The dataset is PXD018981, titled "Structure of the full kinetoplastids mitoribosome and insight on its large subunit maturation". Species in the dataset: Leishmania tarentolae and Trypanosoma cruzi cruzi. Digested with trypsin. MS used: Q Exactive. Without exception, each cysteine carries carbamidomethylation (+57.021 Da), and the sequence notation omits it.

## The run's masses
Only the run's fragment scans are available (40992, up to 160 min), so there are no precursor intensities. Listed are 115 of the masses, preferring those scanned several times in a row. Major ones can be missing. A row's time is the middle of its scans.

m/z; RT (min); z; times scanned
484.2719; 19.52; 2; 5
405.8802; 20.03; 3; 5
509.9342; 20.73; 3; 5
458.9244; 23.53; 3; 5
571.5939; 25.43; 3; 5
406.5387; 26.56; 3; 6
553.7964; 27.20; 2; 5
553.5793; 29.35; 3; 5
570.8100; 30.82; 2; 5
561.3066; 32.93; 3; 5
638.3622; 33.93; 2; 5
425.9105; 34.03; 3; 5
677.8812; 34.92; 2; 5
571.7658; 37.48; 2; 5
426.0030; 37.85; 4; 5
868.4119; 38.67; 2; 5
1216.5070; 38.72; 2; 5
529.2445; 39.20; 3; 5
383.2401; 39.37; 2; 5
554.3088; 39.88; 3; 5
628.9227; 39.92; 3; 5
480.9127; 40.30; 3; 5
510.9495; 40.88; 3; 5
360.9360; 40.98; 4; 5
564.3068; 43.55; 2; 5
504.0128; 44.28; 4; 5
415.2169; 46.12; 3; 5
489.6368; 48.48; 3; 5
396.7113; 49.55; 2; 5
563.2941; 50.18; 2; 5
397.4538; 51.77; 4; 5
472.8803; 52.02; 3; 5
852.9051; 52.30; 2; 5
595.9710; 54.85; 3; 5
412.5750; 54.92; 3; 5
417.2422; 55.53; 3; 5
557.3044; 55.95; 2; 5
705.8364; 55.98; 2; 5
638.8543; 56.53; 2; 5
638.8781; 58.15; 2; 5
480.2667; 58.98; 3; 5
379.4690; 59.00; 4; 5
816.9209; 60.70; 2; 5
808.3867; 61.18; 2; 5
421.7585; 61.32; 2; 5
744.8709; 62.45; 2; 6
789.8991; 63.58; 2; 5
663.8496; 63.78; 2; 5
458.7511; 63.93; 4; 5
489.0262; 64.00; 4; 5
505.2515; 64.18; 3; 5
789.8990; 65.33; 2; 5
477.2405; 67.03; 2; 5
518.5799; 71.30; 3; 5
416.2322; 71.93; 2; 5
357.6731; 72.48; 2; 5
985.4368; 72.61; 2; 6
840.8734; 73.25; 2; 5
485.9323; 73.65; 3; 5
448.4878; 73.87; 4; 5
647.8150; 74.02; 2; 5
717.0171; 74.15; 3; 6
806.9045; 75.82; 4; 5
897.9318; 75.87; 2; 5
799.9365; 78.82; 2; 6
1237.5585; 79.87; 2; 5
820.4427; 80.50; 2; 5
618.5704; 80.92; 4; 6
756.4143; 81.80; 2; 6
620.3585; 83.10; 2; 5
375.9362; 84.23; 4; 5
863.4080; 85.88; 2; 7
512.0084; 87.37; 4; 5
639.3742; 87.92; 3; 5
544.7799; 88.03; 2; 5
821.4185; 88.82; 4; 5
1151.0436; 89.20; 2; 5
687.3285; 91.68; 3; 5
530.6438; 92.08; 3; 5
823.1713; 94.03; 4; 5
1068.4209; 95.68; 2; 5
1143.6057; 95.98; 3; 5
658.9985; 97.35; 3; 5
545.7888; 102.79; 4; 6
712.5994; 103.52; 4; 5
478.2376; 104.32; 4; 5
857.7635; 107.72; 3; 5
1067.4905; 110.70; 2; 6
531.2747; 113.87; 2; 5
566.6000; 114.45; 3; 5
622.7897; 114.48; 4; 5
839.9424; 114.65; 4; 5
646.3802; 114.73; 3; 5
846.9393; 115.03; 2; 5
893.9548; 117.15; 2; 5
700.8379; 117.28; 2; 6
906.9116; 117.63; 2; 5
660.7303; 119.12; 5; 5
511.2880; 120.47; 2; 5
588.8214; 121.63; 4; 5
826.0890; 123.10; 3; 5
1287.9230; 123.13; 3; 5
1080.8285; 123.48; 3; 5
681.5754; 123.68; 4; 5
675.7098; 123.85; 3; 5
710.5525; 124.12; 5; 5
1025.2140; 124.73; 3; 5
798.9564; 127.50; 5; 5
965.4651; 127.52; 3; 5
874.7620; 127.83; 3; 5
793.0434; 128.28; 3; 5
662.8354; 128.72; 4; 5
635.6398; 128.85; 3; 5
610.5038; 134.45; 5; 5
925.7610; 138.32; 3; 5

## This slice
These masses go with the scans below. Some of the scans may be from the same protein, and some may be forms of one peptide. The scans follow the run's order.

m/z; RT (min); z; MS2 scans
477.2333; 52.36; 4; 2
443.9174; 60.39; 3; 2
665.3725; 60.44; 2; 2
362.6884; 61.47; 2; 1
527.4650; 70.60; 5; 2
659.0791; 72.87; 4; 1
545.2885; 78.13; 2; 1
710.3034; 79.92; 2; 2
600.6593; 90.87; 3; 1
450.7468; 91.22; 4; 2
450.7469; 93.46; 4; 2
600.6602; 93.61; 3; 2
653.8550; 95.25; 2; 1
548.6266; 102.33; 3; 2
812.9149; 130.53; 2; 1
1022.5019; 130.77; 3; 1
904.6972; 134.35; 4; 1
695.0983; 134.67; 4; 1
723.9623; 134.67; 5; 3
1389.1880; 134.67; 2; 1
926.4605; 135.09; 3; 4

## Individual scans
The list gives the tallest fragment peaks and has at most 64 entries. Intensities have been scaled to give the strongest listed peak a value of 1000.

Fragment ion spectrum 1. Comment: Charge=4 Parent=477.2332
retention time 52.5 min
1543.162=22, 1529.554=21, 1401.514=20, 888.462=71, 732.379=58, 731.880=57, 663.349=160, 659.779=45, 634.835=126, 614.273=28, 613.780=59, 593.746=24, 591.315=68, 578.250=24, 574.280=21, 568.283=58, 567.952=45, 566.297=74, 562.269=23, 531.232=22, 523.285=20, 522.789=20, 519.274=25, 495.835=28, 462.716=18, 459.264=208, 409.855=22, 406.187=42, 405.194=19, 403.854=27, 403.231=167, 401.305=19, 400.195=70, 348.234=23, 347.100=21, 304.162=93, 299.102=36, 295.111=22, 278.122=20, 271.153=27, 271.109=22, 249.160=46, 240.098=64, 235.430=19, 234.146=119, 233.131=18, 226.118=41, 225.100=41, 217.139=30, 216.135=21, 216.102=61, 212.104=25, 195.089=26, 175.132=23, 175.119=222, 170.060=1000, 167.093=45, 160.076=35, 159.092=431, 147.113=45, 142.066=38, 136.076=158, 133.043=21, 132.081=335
Leading candidate: WEQGHSHRPQPYVER
Posterior probability: 99%
Source protein: Uncharacterized protein (LtaPh_3662100, A0A640KXH3)
Explained peaks:
ion	m/z
imm Y	136.076
imm W	159.092
y1+	175.119
y2+	304.162
y3+	403.231
y8++	522.789
y4+	566.297
y9++	591.315
b10-NH3++	613.780
y10++	634.835
y5+	663.349
y12++	731.880
y12++ M+1	732.379
y7+	888.462

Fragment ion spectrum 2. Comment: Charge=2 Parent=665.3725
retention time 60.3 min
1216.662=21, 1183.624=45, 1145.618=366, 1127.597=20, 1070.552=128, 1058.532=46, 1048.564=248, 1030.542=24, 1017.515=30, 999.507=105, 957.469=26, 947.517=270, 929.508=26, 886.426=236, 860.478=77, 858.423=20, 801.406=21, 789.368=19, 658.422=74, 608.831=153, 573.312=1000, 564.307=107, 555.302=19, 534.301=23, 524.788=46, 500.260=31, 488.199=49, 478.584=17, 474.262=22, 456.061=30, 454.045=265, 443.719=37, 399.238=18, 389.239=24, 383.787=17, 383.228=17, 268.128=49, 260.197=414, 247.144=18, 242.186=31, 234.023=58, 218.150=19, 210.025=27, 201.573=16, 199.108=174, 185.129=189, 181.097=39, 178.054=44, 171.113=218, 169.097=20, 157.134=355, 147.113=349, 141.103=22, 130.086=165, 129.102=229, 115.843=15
Leading candidate: LAPTSSDRLELK
Posterior probability: 99%
Source protein: Uncharacterized protein (LtaPh_3662100, A0A640KXH3)
Explained peaks:
ion	m/z
y1-H2O+	129.102
y1-NH3+	130.086
internal AP-CO	141.103
y1+	147.113
a2+	157.134
internal AP	169.097
internal PT-CO	171.113
internal PT-H2O	181.097
b2+	185.129
internal PT	199.108
y2-H2O+	242.186
y2+	260.197
b4+	383.228
y3+	389.239
internal RLE	399.238
y8++	474.262
internal PTSSD	488.199
y9++	524.788
y10-H2O++	564.307
y10++	573.312
y11++	608.831
y5+	658.422
y7+	860.478
y8-H2O+	929.508
y8+	947.517
y9+	1048.564
b10+	1070.552
y10-H2O+	1127.597
y10+	1145.618
b11+	1183.624
y11+	1216.662

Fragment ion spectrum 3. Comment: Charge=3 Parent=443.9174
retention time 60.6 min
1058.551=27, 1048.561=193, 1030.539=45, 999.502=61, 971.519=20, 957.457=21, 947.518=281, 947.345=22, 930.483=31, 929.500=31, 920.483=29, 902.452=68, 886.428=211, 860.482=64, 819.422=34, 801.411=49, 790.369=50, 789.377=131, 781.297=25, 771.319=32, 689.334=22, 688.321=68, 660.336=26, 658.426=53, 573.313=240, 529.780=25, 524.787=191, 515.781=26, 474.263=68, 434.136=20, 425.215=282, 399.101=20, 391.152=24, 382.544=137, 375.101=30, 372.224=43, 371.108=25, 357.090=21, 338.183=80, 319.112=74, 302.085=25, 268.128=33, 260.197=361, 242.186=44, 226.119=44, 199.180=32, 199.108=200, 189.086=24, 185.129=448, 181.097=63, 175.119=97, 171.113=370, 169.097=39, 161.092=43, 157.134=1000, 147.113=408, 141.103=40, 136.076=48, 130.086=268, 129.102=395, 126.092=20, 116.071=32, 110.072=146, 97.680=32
Same neutral mass as scan 2, in a different charge state and at about the same time. Recurring here: scan 2's y2+, y5+, y7+, y8+, y8++, y9+, y9++ and y10++.
Leading candidate: LAPTSSDRLELK
Posterior probability: 99%
Source protein: Uncharacterized protein (LtaPh_3662100, A0A640KXH3)
Explained peaks:
ion	m/z
y1-H2O+	129.102
y1-NH3+	130.086
internal AP-CO	141.103
y1+	147.113
a2+	157.134
internal TS-CO	161.092
internal AP	169.097
internal PT-CO	171.113
internal PT-H2O	181.097
b2+	185.129
internal TS	189.086
internal PT	199.108
y2-H2O+	242.186
y2+	260.197
y10+++	382.544
y8++	474.263
y9-H2O++	515.781
y9++	524.787
y10++	573.313
y5+	658.426
y7+	860.482
y8-H2O+	929.500
y8-NH3+	930.483
y8+	947.518
y9+	1048.561

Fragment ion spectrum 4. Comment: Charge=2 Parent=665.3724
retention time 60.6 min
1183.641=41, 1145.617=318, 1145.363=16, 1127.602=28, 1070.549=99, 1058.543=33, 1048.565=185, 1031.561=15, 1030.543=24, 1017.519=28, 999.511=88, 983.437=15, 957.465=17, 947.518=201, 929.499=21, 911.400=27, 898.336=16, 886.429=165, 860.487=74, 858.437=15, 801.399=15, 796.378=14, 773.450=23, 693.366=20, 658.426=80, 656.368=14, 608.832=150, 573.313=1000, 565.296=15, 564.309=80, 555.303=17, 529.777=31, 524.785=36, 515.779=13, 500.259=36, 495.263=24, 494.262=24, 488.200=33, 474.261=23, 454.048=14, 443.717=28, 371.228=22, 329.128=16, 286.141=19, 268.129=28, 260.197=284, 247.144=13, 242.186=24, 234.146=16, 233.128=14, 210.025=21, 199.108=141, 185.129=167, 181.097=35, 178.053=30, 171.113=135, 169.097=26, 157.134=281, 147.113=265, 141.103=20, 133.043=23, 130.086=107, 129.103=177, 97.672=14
The same neutral mass as scan 3, at another charge and at about the same time. Recurring here: scan 3's y2+, y5+, y7+, y8+, y8++, y9+, y9++ and y10++.
Leading candidate: LAPTSSDRLELK
Posterior probability: 99%
Source protein: Uncharacterized protein (LtaPh_3662100, A0A640KXH3)
Explained peaks:
ion	m/z
y1-H2O+	129.103
y1-NH3+	130.086
internal AP-CO	141.103
y1+	147.113
a2+	157.134
internal AP	169.097
internal PT-CO	171.113
internal PT-H2O	181.097
b2+	185.129
internal PT	199.108
y2-H2O+	242.186
y2+	260.197
internal PTS-H2O	268.129
internal PTS	286.141
y3-H2O+	371.228
y8++	474.261
internal PTSSD	488.200
y9-H2O++	515.779
y9++	524.785
y10-H2O++	564.309
y10++	573.313
y11++	608.832
p-H2O++	656.368
y5+	658.426
y6+	773.450
y7+	860.487
y8-H2O+	929.499
y8+	947.518
y9+	1048.565
b10+	1070.549
y10-H2O+	1127.602
y10+	1145.617
b11+	1183.641

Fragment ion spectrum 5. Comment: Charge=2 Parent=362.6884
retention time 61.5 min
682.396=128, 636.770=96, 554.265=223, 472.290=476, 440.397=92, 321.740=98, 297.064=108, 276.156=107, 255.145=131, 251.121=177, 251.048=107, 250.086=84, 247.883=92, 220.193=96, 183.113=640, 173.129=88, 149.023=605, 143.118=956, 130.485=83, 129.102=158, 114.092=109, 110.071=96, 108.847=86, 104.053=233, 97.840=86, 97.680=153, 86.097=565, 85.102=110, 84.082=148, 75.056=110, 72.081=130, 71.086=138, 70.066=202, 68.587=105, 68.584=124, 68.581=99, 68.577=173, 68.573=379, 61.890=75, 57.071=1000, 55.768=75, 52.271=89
Leading candidate: unidentified

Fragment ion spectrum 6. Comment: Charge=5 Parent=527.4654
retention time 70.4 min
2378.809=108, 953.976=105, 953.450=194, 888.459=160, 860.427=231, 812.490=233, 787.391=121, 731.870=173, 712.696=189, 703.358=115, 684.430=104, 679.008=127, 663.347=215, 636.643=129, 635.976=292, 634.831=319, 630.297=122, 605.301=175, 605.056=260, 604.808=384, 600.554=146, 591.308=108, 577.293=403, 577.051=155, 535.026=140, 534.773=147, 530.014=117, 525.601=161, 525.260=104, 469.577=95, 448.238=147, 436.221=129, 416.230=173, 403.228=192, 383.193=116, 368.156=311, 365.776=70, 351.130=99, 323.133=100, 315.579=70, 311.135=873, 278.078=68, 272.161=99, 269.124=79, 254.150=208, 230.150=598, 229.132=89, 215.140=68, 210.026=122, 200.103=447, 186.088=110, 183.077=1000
Compared with scan 1, the neutral mass is about 727.39 Da heavier. The peaks in common include that scan's y3+, y5+, y7+, y9++, y10++ and y12++.
Leading candidate: EAQGITKWEQGHSHRPQPYVER
Posterior probability: 90%
Source protein: Uncharacterized protein (LtaPh_3662100, A0A640KXH3)
Explained peaks:
ion	m/z
b2-H2O+	183.077
internal QG	186.088
internal AQ	200.103
internal IT	215.140
internal TK	230.150
internal GIT-H2O	254.150
internal GIT	272.161
b3-H2O+	311.135
b4-H2O+	368.156
y3+	403.228
internal TKW	416.230
y7-NH3++	436.221
b10-H2O++	577.293
y9++	591.308
y10++	634.831
y15+++	635.976
y5+	663.347
y11++	703.358
y12++	731.870
y13-NH3++	787.391
y14++	860.427
y7+	888.459
y15++	953.450

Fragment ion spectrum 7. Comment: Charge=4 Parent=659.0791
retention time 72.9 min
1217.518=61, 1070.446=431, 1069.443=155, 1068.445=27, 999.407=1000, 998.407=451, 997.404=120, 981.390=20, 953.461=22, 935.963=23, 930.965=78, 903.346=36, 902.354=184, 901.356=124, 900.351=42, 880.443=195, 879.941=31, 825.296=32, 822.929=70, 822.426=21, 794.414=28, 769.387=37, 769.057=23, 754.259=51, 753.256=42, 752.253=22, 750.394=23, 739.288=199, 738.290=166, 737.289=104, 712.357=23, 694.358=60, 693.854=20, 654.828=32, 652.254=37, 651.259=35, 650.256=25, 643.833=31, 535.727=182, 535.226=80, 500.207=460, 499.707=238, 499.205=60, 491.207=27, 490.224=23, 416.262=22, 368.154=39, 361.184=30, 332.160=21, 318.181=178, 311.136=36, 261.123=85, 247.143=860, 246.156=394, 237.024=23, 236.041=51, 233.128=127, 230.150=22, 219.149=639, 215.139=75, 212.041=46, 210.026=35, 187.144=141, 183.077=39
Leading candidate: EAQGITKWEQGHSHRPQPYVER
Posterior probability: 60%
Next best: other, 40%
Source protein: Uncharacterized protein (LtaPh_3662100, A0A640KXH3), if the peptide is right
Explained peaks:
ion	m/z
b2-H2O+	183.077
b3-H2O+	311.136
b4-H2O+	368.154
p-NH3++++	654.828
y11-H2O++	694.358
y17+++	712.357
y19+++	769.057
y19+++ M+1	769.387
y15++	953.461
Looks chimeric with: VFAPYSCEDAR (2+), giving y2+ 246.156, b2+ 247.143, b3+ 318.181, y3+ 361.184, y4+ 490.224, y5+ 650.256, y6+ 737.289, y7+ 900.351, y8+ 997.404, y9+ 1068.445

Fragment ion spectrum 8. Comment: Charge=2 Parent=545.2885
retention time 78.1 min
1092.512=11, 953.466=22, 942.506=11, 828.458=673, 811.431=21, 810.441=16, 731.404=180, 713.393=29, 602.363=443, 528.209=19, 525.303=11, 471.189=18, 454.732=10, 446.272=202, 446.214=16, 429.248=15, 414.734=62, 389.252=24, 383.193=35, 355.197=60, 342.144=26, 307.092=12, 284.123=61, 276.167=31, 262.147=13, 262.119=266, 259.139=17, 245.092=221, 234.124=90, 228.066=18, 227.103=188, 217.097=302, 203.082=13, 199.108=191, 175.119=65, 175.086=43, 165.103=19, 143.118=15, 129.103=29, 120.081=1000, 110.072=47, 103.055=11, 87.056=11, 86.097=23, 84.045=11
Leading candidate: FNPEGVGLTR
Posterior probability: 99%
Source protein: Uncharacterized protein (LtaPh_3662100, A0A640KXH3)
Explained peaks:
ion	m/z
imm E-H2O	84.045
imm L/I	86.097
imm N	87.056
imm F	120.081
y1+	175.119
internal PE-CO	199.108
internal PE	227.103
a2+	234.124
b2-NH3+	245.092
y2-NH3+	259.139
b2+	262.119
y2+	276.167
internal PEG	284.123
b3-NH3+	342.144
internal PEGV	383.193
y3+	389.252
y8++	414.734
y4-NH3+	429.248
y4+	446.272
b4-NH3+	471.189
b5-NH3+	528.209
y6+	602.363
y7-H2O+	713.393
y7+	731.404
y8-H2O+	810.441
y8-NH3+	811.431
y8+	828.458
y9+	942.506

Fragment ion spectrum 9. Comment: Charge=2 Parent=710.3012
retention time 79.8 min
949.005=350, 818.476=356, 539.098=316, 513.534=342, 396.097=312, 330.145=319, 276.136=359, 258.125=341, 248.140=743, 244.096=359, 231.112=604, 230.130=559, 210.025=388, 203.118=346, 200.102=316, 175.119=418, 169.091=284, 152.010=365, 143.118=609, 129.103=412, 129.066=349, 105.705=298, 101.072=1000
Leading candidate: no confident match

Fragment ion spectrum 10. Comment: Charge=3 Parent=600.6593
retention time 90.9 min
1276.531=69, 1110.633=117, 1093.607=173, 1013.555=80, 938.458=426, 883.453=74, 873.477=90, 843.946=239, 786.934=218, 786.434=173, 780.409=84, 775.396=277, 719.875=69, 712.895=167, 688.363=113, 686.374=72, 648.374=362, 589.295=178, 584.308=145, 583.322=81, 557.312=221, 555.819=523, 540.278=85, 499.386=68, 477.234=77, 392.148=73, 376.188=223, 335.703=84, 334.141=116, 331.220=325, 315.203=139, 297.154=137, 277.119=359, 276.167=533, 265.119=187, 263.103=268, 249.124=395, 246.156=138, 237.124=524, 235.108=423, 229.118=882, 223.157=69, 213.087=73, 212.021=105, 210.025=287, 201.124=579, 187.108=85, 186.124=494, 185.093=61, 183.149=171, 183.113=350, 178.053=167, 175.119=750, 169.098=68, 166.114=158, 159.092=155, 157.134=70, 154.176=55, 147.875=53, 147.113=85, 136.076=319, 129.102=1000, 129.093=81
Leading candidate: LDFEGKPLTELPERR
Posterior probability: 99%
Source protein: Uncharacterized protein (LtaPh_3662100, A0A640KXH3)
Explained peaks:
ion	m/z
y2++	166.114
y1+	175.119
a2+	201.124
b2+	229.118
y2+	331.220
internal FEG	334.141
y5++	335.703
b3+	376.188
internal DFE	392.148
y9++	555.819
y4+	557.312
y11++	648.374
y12++	712.895
y13++	786.434
y13++ M+1	786.934
y14++	843.946
b8-NH3+	883.453
y9-NH3+	1093.607
y9+	1110.633

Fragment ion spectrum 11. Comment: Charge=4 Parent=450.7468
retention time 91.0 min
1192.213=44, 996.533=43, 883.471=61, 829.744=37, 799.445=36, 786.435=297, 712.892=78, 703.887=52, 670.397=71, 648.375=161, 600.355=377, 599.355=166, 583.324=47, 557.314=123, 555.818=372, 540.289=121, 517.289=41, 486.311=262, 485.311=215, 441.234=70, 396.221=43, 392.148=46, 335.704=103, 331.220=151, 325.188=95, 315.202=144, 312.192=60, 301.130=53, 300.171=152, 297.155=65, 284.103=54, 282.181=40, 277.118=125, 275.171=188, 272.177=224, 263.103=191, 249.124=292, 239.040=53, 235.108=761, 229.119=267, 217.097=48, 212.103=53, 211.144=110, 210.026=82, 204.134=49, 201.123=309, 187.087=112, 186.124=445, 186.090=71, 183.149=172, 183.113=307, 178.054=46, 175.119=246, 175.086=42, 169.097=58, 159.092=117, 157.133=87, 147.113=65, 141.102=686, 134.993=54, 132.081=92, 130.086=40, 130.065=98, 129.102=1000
Same neutral mass as scan 10, at another charge and at about the same time. The peaks in common include scan 10's y1+, y2+, y4+, y5++, y9++, y11++, y12++ and y13++.
Leading candidate: LDFEGKPLTELPERR
Posterior probability: 99%
Source protein: Uncharacterized protein (LtaPh_3662100, A0A640KXH3)
Explained peaks:
ion	m/z
y1+	175.119
a2+	201.123
b2+	229.119
internal PLT	312.192
y2+	331.220
y5++	335.704
internal DFE	392.148
internal PLTE	441.234
y4-NH3+	540.289
y9++	555.818
y4+	557.314
y11++	648.375
y5+	670.397
y12-H2O++	703.887
y12++	712.892
y13++	786.435
y6+	799.445

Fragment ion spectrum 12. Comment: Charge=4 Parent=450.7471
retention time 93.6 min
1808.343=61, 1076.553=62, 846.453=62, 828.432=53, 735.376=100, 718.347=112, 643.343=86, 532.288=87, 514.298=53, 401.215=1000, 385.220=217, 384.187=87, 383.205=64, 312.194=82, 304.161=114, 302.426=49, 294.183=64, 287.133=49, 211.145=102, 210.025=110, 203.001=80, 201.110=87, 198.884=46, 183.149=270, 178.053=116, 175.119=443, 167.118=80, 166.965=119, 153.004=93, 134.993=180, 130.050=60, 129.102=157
Leading candidate: RLDFEGKPLTELPER
Posterior probability: 99%
Source protein: Uncharacterized protein (LtaPh_3662100, A0A640KXH3)
Explained peaks:
ion	m/z
y1+	175.119
internal PL-CO	183.149
y3++	201.110
internal PL	211.145
y2-NH3+	287.133
internal PLT-H2O	294.183
y2+	304.161
internal PLT	312.194
y3-H2O+	383.205
y3-NH3+	384.187
b3+	385.220
y3+	401.215
y4+	514.298
b4+	532.288
y5+	643.343
b6+	718.347
b7-H2O+	828.432
b7+	846.453

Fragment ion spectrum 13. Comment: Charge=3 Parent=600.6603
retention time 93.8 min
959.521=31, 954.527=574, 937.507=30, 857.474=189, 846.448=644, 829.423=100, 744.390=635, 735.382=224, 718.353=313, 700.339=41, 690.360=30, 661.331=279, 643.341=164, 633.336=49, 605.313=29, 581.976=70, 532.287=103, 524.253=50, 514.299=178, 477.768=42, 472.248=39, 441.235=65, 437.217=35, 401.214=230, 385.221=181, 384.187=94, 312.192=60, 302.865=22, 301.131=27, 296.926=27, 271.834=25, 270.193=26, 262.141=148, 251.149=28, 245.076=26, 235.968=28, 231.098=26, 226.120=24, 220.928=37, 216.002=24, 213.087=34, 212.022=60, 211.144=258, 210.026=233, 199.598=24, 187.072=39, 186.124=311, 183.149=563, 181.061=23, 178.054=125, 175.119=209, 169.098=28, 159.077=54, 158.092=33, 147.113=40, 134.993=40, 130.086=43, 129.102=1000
Same neutral mass as scan 12, in a different charge state and at about the same time. Shared peaks include that scan's b3+, b4+, b6+, b7+, y1+, y3+, y4+ and y5+.
Leading candidate: RLDFEGKPLTELPER
Posterior probability: 99%
Source protein: Uncharacterized protein (LtaPh_3662100, A0A640KXH3)
Explained peaks:
ion	m/z
y1-NH3+	158.092
internal EG-CO	159.077
y1+	175.119
internal PL-CO	183.149
internal GK	186.124
internal EG	187.072
internal PL	211.144
internal TE-H2O	213.087
internal TE	231.098
b2+	270.193
internal PLT	312.192
y3-NH3+	384.187
b3+	385.221
y3+	401.214
internal PLTE	441.235
y8++	477.768
y4+	514.299
b4+	532.287
a5+	633.336
y5+	643.341
b5+	661.331
a6+	690.360
b6-H2O+	700.339
b6+	718.353
y6+	744.390
b7-NH3+	829.423
b7+	846.448
y7+	857.474
y8-NH3+	937.507
y8+	954.527

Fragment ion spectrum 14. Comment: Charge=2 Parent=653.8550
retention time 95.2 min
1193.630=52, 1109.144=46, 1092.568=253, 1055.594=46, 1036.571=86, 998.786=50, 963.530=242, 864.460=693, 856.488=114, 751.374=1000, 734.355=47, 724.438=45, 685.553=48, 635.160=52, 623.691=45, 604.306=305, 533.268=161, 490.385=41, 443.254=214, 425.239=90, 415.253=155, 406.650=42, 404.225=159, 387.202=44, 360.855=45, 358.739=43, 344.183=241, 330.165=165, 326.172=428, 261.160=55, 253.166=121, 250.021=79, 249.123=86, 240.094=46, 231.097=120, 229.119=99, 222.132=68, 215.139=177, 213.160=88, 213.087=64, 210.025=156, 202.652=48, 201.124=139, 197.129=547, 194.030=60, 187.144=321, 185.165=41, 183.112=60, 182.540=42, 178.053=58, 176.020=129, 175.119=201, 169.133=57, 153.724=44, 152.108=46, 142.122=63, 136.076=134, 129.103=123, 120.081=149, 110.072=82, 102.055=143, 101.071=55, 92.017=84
Leading candidate: LTEVIFAETQR
Posterior probability: 99%
Source protein: Uncharacterized protein (LtaPh_3662100, A0A640KXH3)
Explained peaks:
ion	m/z
imm Q	101.071
imm E	102.055
imm F	120.081
y1+	175.119
internal VI-CO	185.165
a2+	187.144
b2-H2O+	197.129
internal EV-CO	201.124
internal TE-H2O	213.087
internal VI	213.160
b2+	215.139
internal EV	229.119
internal TE	231.097
internal IF	261.160
b3-H2O+	326.172
internal TEV	330.165
b3+	344.183
y3-NH3+	387.202
y3+	404.225
a4+	415.253
b4-H2O+	425.239
b4+	443.254
y4+	533.268
y5+	604.306
y6-NH3+	734.355
y6+	751.374
y7+	864.460
y8+	963.530
y9+	1092.568
y10+	1193.630

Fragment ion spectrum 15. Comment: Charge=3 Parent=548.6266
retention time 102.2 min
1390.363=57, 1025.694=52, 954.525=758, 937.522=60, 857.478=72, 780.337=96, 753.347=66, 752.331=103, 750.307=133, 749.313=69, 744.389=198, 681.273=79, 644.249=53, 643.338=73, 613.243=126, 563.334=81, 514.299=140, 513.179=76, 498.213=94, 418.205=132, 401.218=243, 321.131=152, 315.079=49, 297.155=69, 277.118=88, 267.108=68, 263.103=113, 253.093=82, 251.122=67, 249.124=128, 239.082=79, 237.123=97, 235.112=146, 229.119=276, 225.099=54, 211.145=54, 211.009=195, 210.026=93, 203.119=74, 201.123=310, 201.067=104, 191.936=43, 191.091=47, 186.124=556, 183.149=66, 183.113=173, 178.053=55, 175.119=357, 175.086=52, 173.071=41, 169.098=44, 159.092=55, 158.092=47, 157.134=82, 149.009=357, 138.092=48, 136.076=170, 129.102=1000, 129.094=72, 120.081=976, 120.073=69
Relative to scan 10, this peptide measures about 156.10 Da lighter. The peaks in common include scan 10's b2+ and y1+. Moved by the same mass: scan 10's y4+ to 401.218 (y3+ here), y9+ to 954.525 (y8+ here).
Leading candidate: LDFEGKPLTELPER
Posterior probability: 99%
Source protein: Uncharacterized protein (LtaPh_3662100, A0A640KXH3)
Explained peaks:
ion	m/z
imm F	120.081
y1-NH3+	158.092
y1+	175.119
a2+	201.123
b2+	229.119
y3+	401.218
y4+	514.299
y5+	643.338
y6+	744.389
y7+	857.478
y8+	954.525

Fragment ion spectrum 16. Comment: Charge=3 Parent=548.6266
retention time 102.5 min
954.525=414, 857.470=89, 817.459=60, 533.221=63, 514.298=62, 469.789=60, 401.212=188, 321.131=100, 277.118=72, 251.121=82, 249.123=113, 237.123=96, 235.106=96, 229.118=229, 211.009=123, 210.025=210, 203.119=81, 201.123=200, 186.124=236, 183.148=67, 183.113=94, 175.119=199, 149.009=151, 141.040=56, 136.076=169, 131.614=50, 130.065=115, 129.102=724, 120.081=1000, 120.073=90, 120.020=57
The same precursor as scan 15 and at about the same time. Recurring here: that scan's b2+, y1+, y3+, y4+, y7+ and y8+.
Leading candidate: LDFEGKPLTELPER
Posterior probability: 90%
Source protein: Uncharacterized protein (LtaPh_3662100, A0A640KXH3)
Explained peaks:
ion	m/z
imm F	120.081
y1+	175.119
internal GK	186.124
a2+	201.123
b2+	229.118
internal FE-CO	249.123
internal FE	277.118
y3+	401.212
y4+	514.298
y7+	857.470
y8+	954.525

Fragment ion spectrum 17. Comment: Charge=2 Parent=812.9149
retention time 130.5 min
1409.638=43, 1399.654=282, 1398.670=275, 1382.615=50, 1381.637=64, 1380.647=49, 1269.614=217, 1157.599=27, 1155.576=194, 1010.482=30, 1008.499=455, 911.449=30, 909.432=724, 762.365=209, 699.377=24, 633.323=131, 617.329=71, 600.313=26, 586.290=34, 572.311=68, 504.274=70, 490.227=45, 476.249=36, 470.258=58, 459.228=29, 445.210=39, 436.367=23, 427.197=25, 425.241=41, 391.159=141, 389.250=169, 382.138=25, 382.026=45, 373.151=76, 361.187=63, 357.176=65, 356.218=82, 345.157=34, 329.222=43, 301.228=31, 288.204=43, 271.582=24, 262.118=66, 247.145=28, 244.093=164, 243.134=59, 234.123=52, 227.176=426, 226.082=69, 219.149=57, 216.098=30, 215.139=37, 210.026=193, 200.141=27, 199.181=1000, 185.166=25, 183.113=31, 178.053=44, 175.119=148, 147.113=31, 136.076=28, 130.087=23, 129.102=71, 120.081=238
Leading candidate: IIENFVFEEDTLR
Posterior probability: 99%
Source protein: Uncharacterized protein (LtaPh_3662100, A0A640KXH3)
Explained peaks:
ion	m/z
imm F	120.081
y1+	175.119
a2+	199.181
internal TL	215.139
internal EN-CO	216.098
internal FV-CO	219.149
internal EN-H2O	226.082
b2+	227.176
internal NF-CO	234.123
internal IE	243.134
internal EN	244.093
internal FV	247.145
internal NF	262.118
y2+	288.204
b3+	356.218
internal IEN	357.176
internal NFV	361.187
internal ENF-H2O	373.151
y3+	389.250
internal ENF	391.159
b4+	470.258
internal ENFV	490.227
y4+	504.274
b5+	617.329
y5+	633.323
b6-NH3+	699.377
y6+	762.365
y7+	909.432
y8+	1008.499
y9+	1155.576
y10+	1269.614
y11-H2O+	1380.647
y11-NH3+	1381.637
y11+	1398.670

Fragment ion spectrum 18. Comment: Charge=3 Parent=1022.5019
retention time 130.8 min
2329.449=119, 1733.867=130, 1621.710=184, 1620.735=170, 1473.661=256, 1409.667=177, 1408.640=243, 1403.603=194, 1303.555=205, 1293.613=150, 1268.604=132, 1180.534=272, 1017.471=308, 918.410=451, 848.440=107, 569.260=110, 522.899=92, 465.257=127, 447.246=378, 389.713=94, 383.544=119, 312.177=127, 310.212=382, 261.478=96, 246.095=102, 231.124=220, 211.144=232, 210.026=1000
Leading candidate: no reliable match

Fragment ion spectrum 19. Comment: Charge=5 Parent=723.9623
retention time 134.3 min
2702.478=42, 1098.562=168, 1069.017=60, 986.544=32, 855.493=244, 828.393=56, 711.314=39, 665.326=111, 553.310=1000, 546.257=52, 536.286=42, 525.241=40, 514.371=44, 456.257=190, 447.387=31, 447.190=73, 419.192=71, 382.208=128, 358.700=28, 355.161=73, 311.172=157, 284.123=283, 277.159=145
Leading candidate: GTSAHAWKWWHTQYPWLPNVAPADYVPPSPR
Posterior probability: 60%
Next best: other, 40%
Source protein: Uncharacterized protein (LtaPh_3662100, A0A640KXH3), if the peptide is right
Explained peaks:
ion	m/z
y5++	277.159
internal PAD	284.123
internal PNV	311.172
internal APAD	355.161
internal PNVA	382.208
internal PADY	447.190
y4+	456.257
b6+	525.241
y5-NH3+	536.286
internal PADYV	546.257
y5+	553.310
b7+	711.314
b17++	1069.017
y10+	1098.562

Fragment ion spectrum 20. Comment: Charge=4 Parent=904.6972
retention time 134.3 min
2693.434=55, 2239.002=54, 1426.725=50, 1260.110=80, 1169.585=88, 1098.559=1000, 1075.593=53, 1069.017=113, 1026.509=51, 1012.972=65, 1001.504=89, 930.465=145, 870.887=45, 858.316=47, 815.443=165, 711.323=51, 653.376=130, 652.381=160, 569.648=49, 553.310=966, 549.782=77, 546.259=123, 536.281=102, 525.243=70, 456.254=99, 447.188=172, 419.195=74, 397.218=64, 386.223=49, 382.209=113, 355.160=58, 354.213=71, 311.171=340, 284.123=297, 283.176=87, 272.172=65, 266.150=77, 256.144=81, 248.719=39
Leading candidate: GTSAHAWKWWHTQYPWLPNVAPADYVPPSPR
Posterior probability: 90%
Source protein: Uncharacterized protein (LtaPh_3662100, A0A640KXH3)
Explained peaks:
ion	m/z
y2+	272.172
internal PAD	284.123
internal PNV	311.171
internal APAD	355.160
internal PNVA	382.209
internal PADY	447.188
y4+	456.254
b6+	525.243
y5-NH3+	536.281
internal PADYV	546.259
y10++	549.782
y5+	553.310
y6+	652.381
b7+	711.323
y7+	815.443
y8+	930.465
y9+	1001.504
b17++	1069.017
y10+	1098.559
y11+	1169.585

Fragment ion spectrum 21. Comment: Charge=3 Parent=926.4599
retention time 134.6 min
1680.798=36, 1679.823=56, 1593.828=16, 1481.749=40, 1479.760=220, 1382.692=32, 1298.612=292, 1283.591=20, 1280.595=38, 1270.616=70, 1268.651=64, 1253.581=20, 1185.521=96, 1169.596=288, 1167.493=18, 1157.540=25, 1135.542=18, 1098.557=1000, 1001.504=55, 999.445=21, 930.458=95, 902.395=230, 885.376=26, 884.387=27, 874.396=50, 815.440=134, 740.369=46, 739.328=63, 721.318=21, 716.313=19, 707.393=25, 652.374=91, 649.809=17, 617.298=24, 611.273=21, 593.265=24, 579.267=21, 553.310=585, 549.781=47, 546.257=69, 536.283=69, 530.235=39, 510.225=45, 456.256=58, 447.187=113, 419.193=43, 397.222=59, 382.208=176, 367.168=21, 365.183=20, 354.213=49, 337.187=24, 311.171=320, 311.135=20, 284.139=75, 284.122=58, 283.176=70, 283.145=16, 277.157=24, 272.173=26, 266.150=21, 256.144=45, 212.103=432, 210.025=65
Compared with scan 20, the neutral mass is about 838.40 Da lighter. The peaks in common include that scan's y5+, y6+, y7+, y8+, y9+, y10+, y10++ and y11+. Shifted by that mass, divided by the ion's charge: scan 20's b17++ to 649.809 (b9++ here).
Leading candidate: WWHTQYPWLPNVAPADYVPPSPR
Posterior probability: 99%
Source protein: Uncharacterized protein (LtaPh_3662100, A0A640KXH3)
Explained peaks:
ion	m/z
internal PN	212.103
internal PW-CO	256.144
y2+	272.173
y5++	277.157
internal PAD	284.122
internal PW	284.139
internal PNV	311.171
internal PNVA	382.208
internal PWL	397.222
internal PADY	447.187
y4+	456.256
b3+	510.225
internal HTQY	530.235
y5-NH3+	536.283
internal PADYV	546.257
y10++	549.781
y5+	553.310
b8++	593.265
b4+	611.273
b9++	649.809
y6+	652.374
b5-H2O+	721.318
b5+	739.328
y7+	815.440
a6+	874.396
b6-H2O+	884.387
b6-NH3+	885.376
b6+	902.395
y8+	930.458
b7+	999.445
y9+	1001.504
y10+	1098.557
y11+	1169.596
b8+	1185.521
y12+	1268.651
a9+	1270.616
b9-H2O+	1280.595
b9+	1298.612
y13+	1382.692
y14+	1479.760
b13+	1679.823

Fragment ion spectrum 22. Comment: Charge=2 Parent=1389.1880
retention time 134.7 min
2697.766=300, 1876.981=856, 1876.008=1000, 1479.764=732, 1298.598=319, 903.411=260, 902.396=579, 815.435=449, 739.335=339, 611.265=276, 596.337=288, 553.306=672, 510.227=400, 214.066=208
The same neutral mass as scan 21, in a different charge state and at about the same time. The peaks in common include scan 21's b3+, b4+, b5+, b6+, b9+, y5+, y7+ and y14+.
Leading candidate: WWHTQYPWLPNVAPADYVPPSPR
Posterior probability: 90%
Source protein: Uncharacterized protein (LtaPh_3662100, A0A640KXH3)
Explained peaks:
ion	m/z
b3+	510.227
y5+	553.306
b4+	611.265
b5+	739.335
y7+	815.435
b6+	902.396
b9+	1298.598
y14+	1479.764
y17+	1876.008

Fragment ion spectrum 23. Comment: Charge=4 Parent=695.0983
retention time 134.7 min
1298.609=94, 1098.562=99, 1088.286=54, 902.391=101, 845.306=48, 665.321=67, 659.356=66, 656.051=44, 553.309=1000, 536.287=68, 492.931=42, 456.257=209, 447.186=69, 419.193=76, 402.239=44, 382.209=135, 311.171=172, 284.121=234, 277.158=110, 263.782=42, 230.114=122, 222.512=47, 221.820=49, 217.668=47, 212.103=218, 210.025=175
Same neutral mass as scan 22, in a different charge state and at about the same time. The peaks in common include that scan's b6+, b9+ and y5+.
Leading candidate: WWHTQYPWLPNVAPADYVPPSPR
Posterior probability: 60%
Next best: other, 40%
Source protein: Uncharacterized protein (LtaPh_3662100, A0A640KXH3), if the peptide is right
Explained peaks:
ion	m/z
internal PN	212.103
internal TQ	230.114
y5++	277.158
internal PNV	311.171
internal PNVA	382.209
internal PADY	447.186
y4+	456.257
y5-NH3+	536.287
y5+	553.309
b6+	902.391
y10+	1098.562
b9+	1298.609

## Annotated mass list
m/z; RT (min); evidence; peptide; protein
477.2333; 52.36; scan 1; WEQGHSHRPQPYVER; Uncharacterized protein (A0A640KXH3)
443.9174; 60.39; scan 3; LAPTSSDRLELK; Uncharacterized protein (A0A640KXH3)
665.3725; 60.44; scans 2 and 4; LAPTSSDRLELK; Uncharacterized protein (A0A640KXH3)
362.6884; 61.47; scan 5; not assigned; -
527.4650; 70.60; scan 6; EAQGITKWEQGHSHRPQPYVER; Uncharacterized protein (A0A640KXH3)
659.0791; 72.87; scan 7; EAQGITKWEQGHSHRPQPYVER (uncertain); Uncharacterized protein (A0A640KXH3), if the peptide is right
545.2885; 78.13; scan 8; FNPEGVGLTR; Uncharacterized protein (A0A640KXH3)
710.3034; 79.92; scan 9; not assigned; -
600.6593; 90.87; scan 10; LDFEGKPLTELPERR; Uncharacterized protein (A0A640KXH3)
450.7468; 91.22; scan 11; LDFEGKPLTELPERR; Uncharacterized protein (A0A640KXH3)
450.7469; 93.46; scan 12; RLDFEGKPLTELPER; Uncharacterized protein (A0A640KXH3)
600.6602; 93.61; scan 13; RLDFEGKPLTELPER; Uncharacterized protein (A0A640KXH3)
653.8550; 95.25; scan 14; LTEVIFAETQR; Uncharacterized protein (A0A640KXH3)
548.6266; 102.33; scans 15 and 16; LDFEGKPLTELPER; Uncharacterized protein (A0A640KXH3)
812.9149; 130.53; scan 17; IIENFVFEEDTLR; Uncharacterized protein (A0A640KXH3)
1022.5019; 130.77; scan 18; not assigned; -
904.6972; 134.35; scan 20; GTSAHAWKWWHTQYPWLPNVAPADYVPPSPR; Uncharacterized protein (A0A640KXH3)
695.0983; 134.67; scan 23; WWHTQYPWLPNVAPADYVPPSPR (uncertain); Uncharacterized protein (A0A640KXH3), if the peptide is right
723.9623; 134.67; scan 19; GTSAHAWKWWHTQYPWLPNVAPADYVPPSPR (uncertain); Uncharacterized protein (A0A640KXH3), if the peptide is right
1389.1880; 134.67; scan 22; WWHTQYPWLPNVAPADYVPPSPR; Uncharacterized protein (A0A640KXH3)
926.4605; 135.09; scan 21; WWHTQYPWLPNVAPADYVPPSPR; Uncharacterized protein (A0A640KXH3)

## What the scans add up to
- Scans 1, 2, 3, 4, 6, 8, 10, 11, 12, 13, 14, 15, 16, 17, 20, 21 and 22: 11 peptides of Uncharacterized protein (LtaPh_3662100, A0A640KXH3). These scans cover residues 36-98, 129-139, 146-174 and 188-199 of its 331 residues. Scans 7, 19 and 23 may belong here too.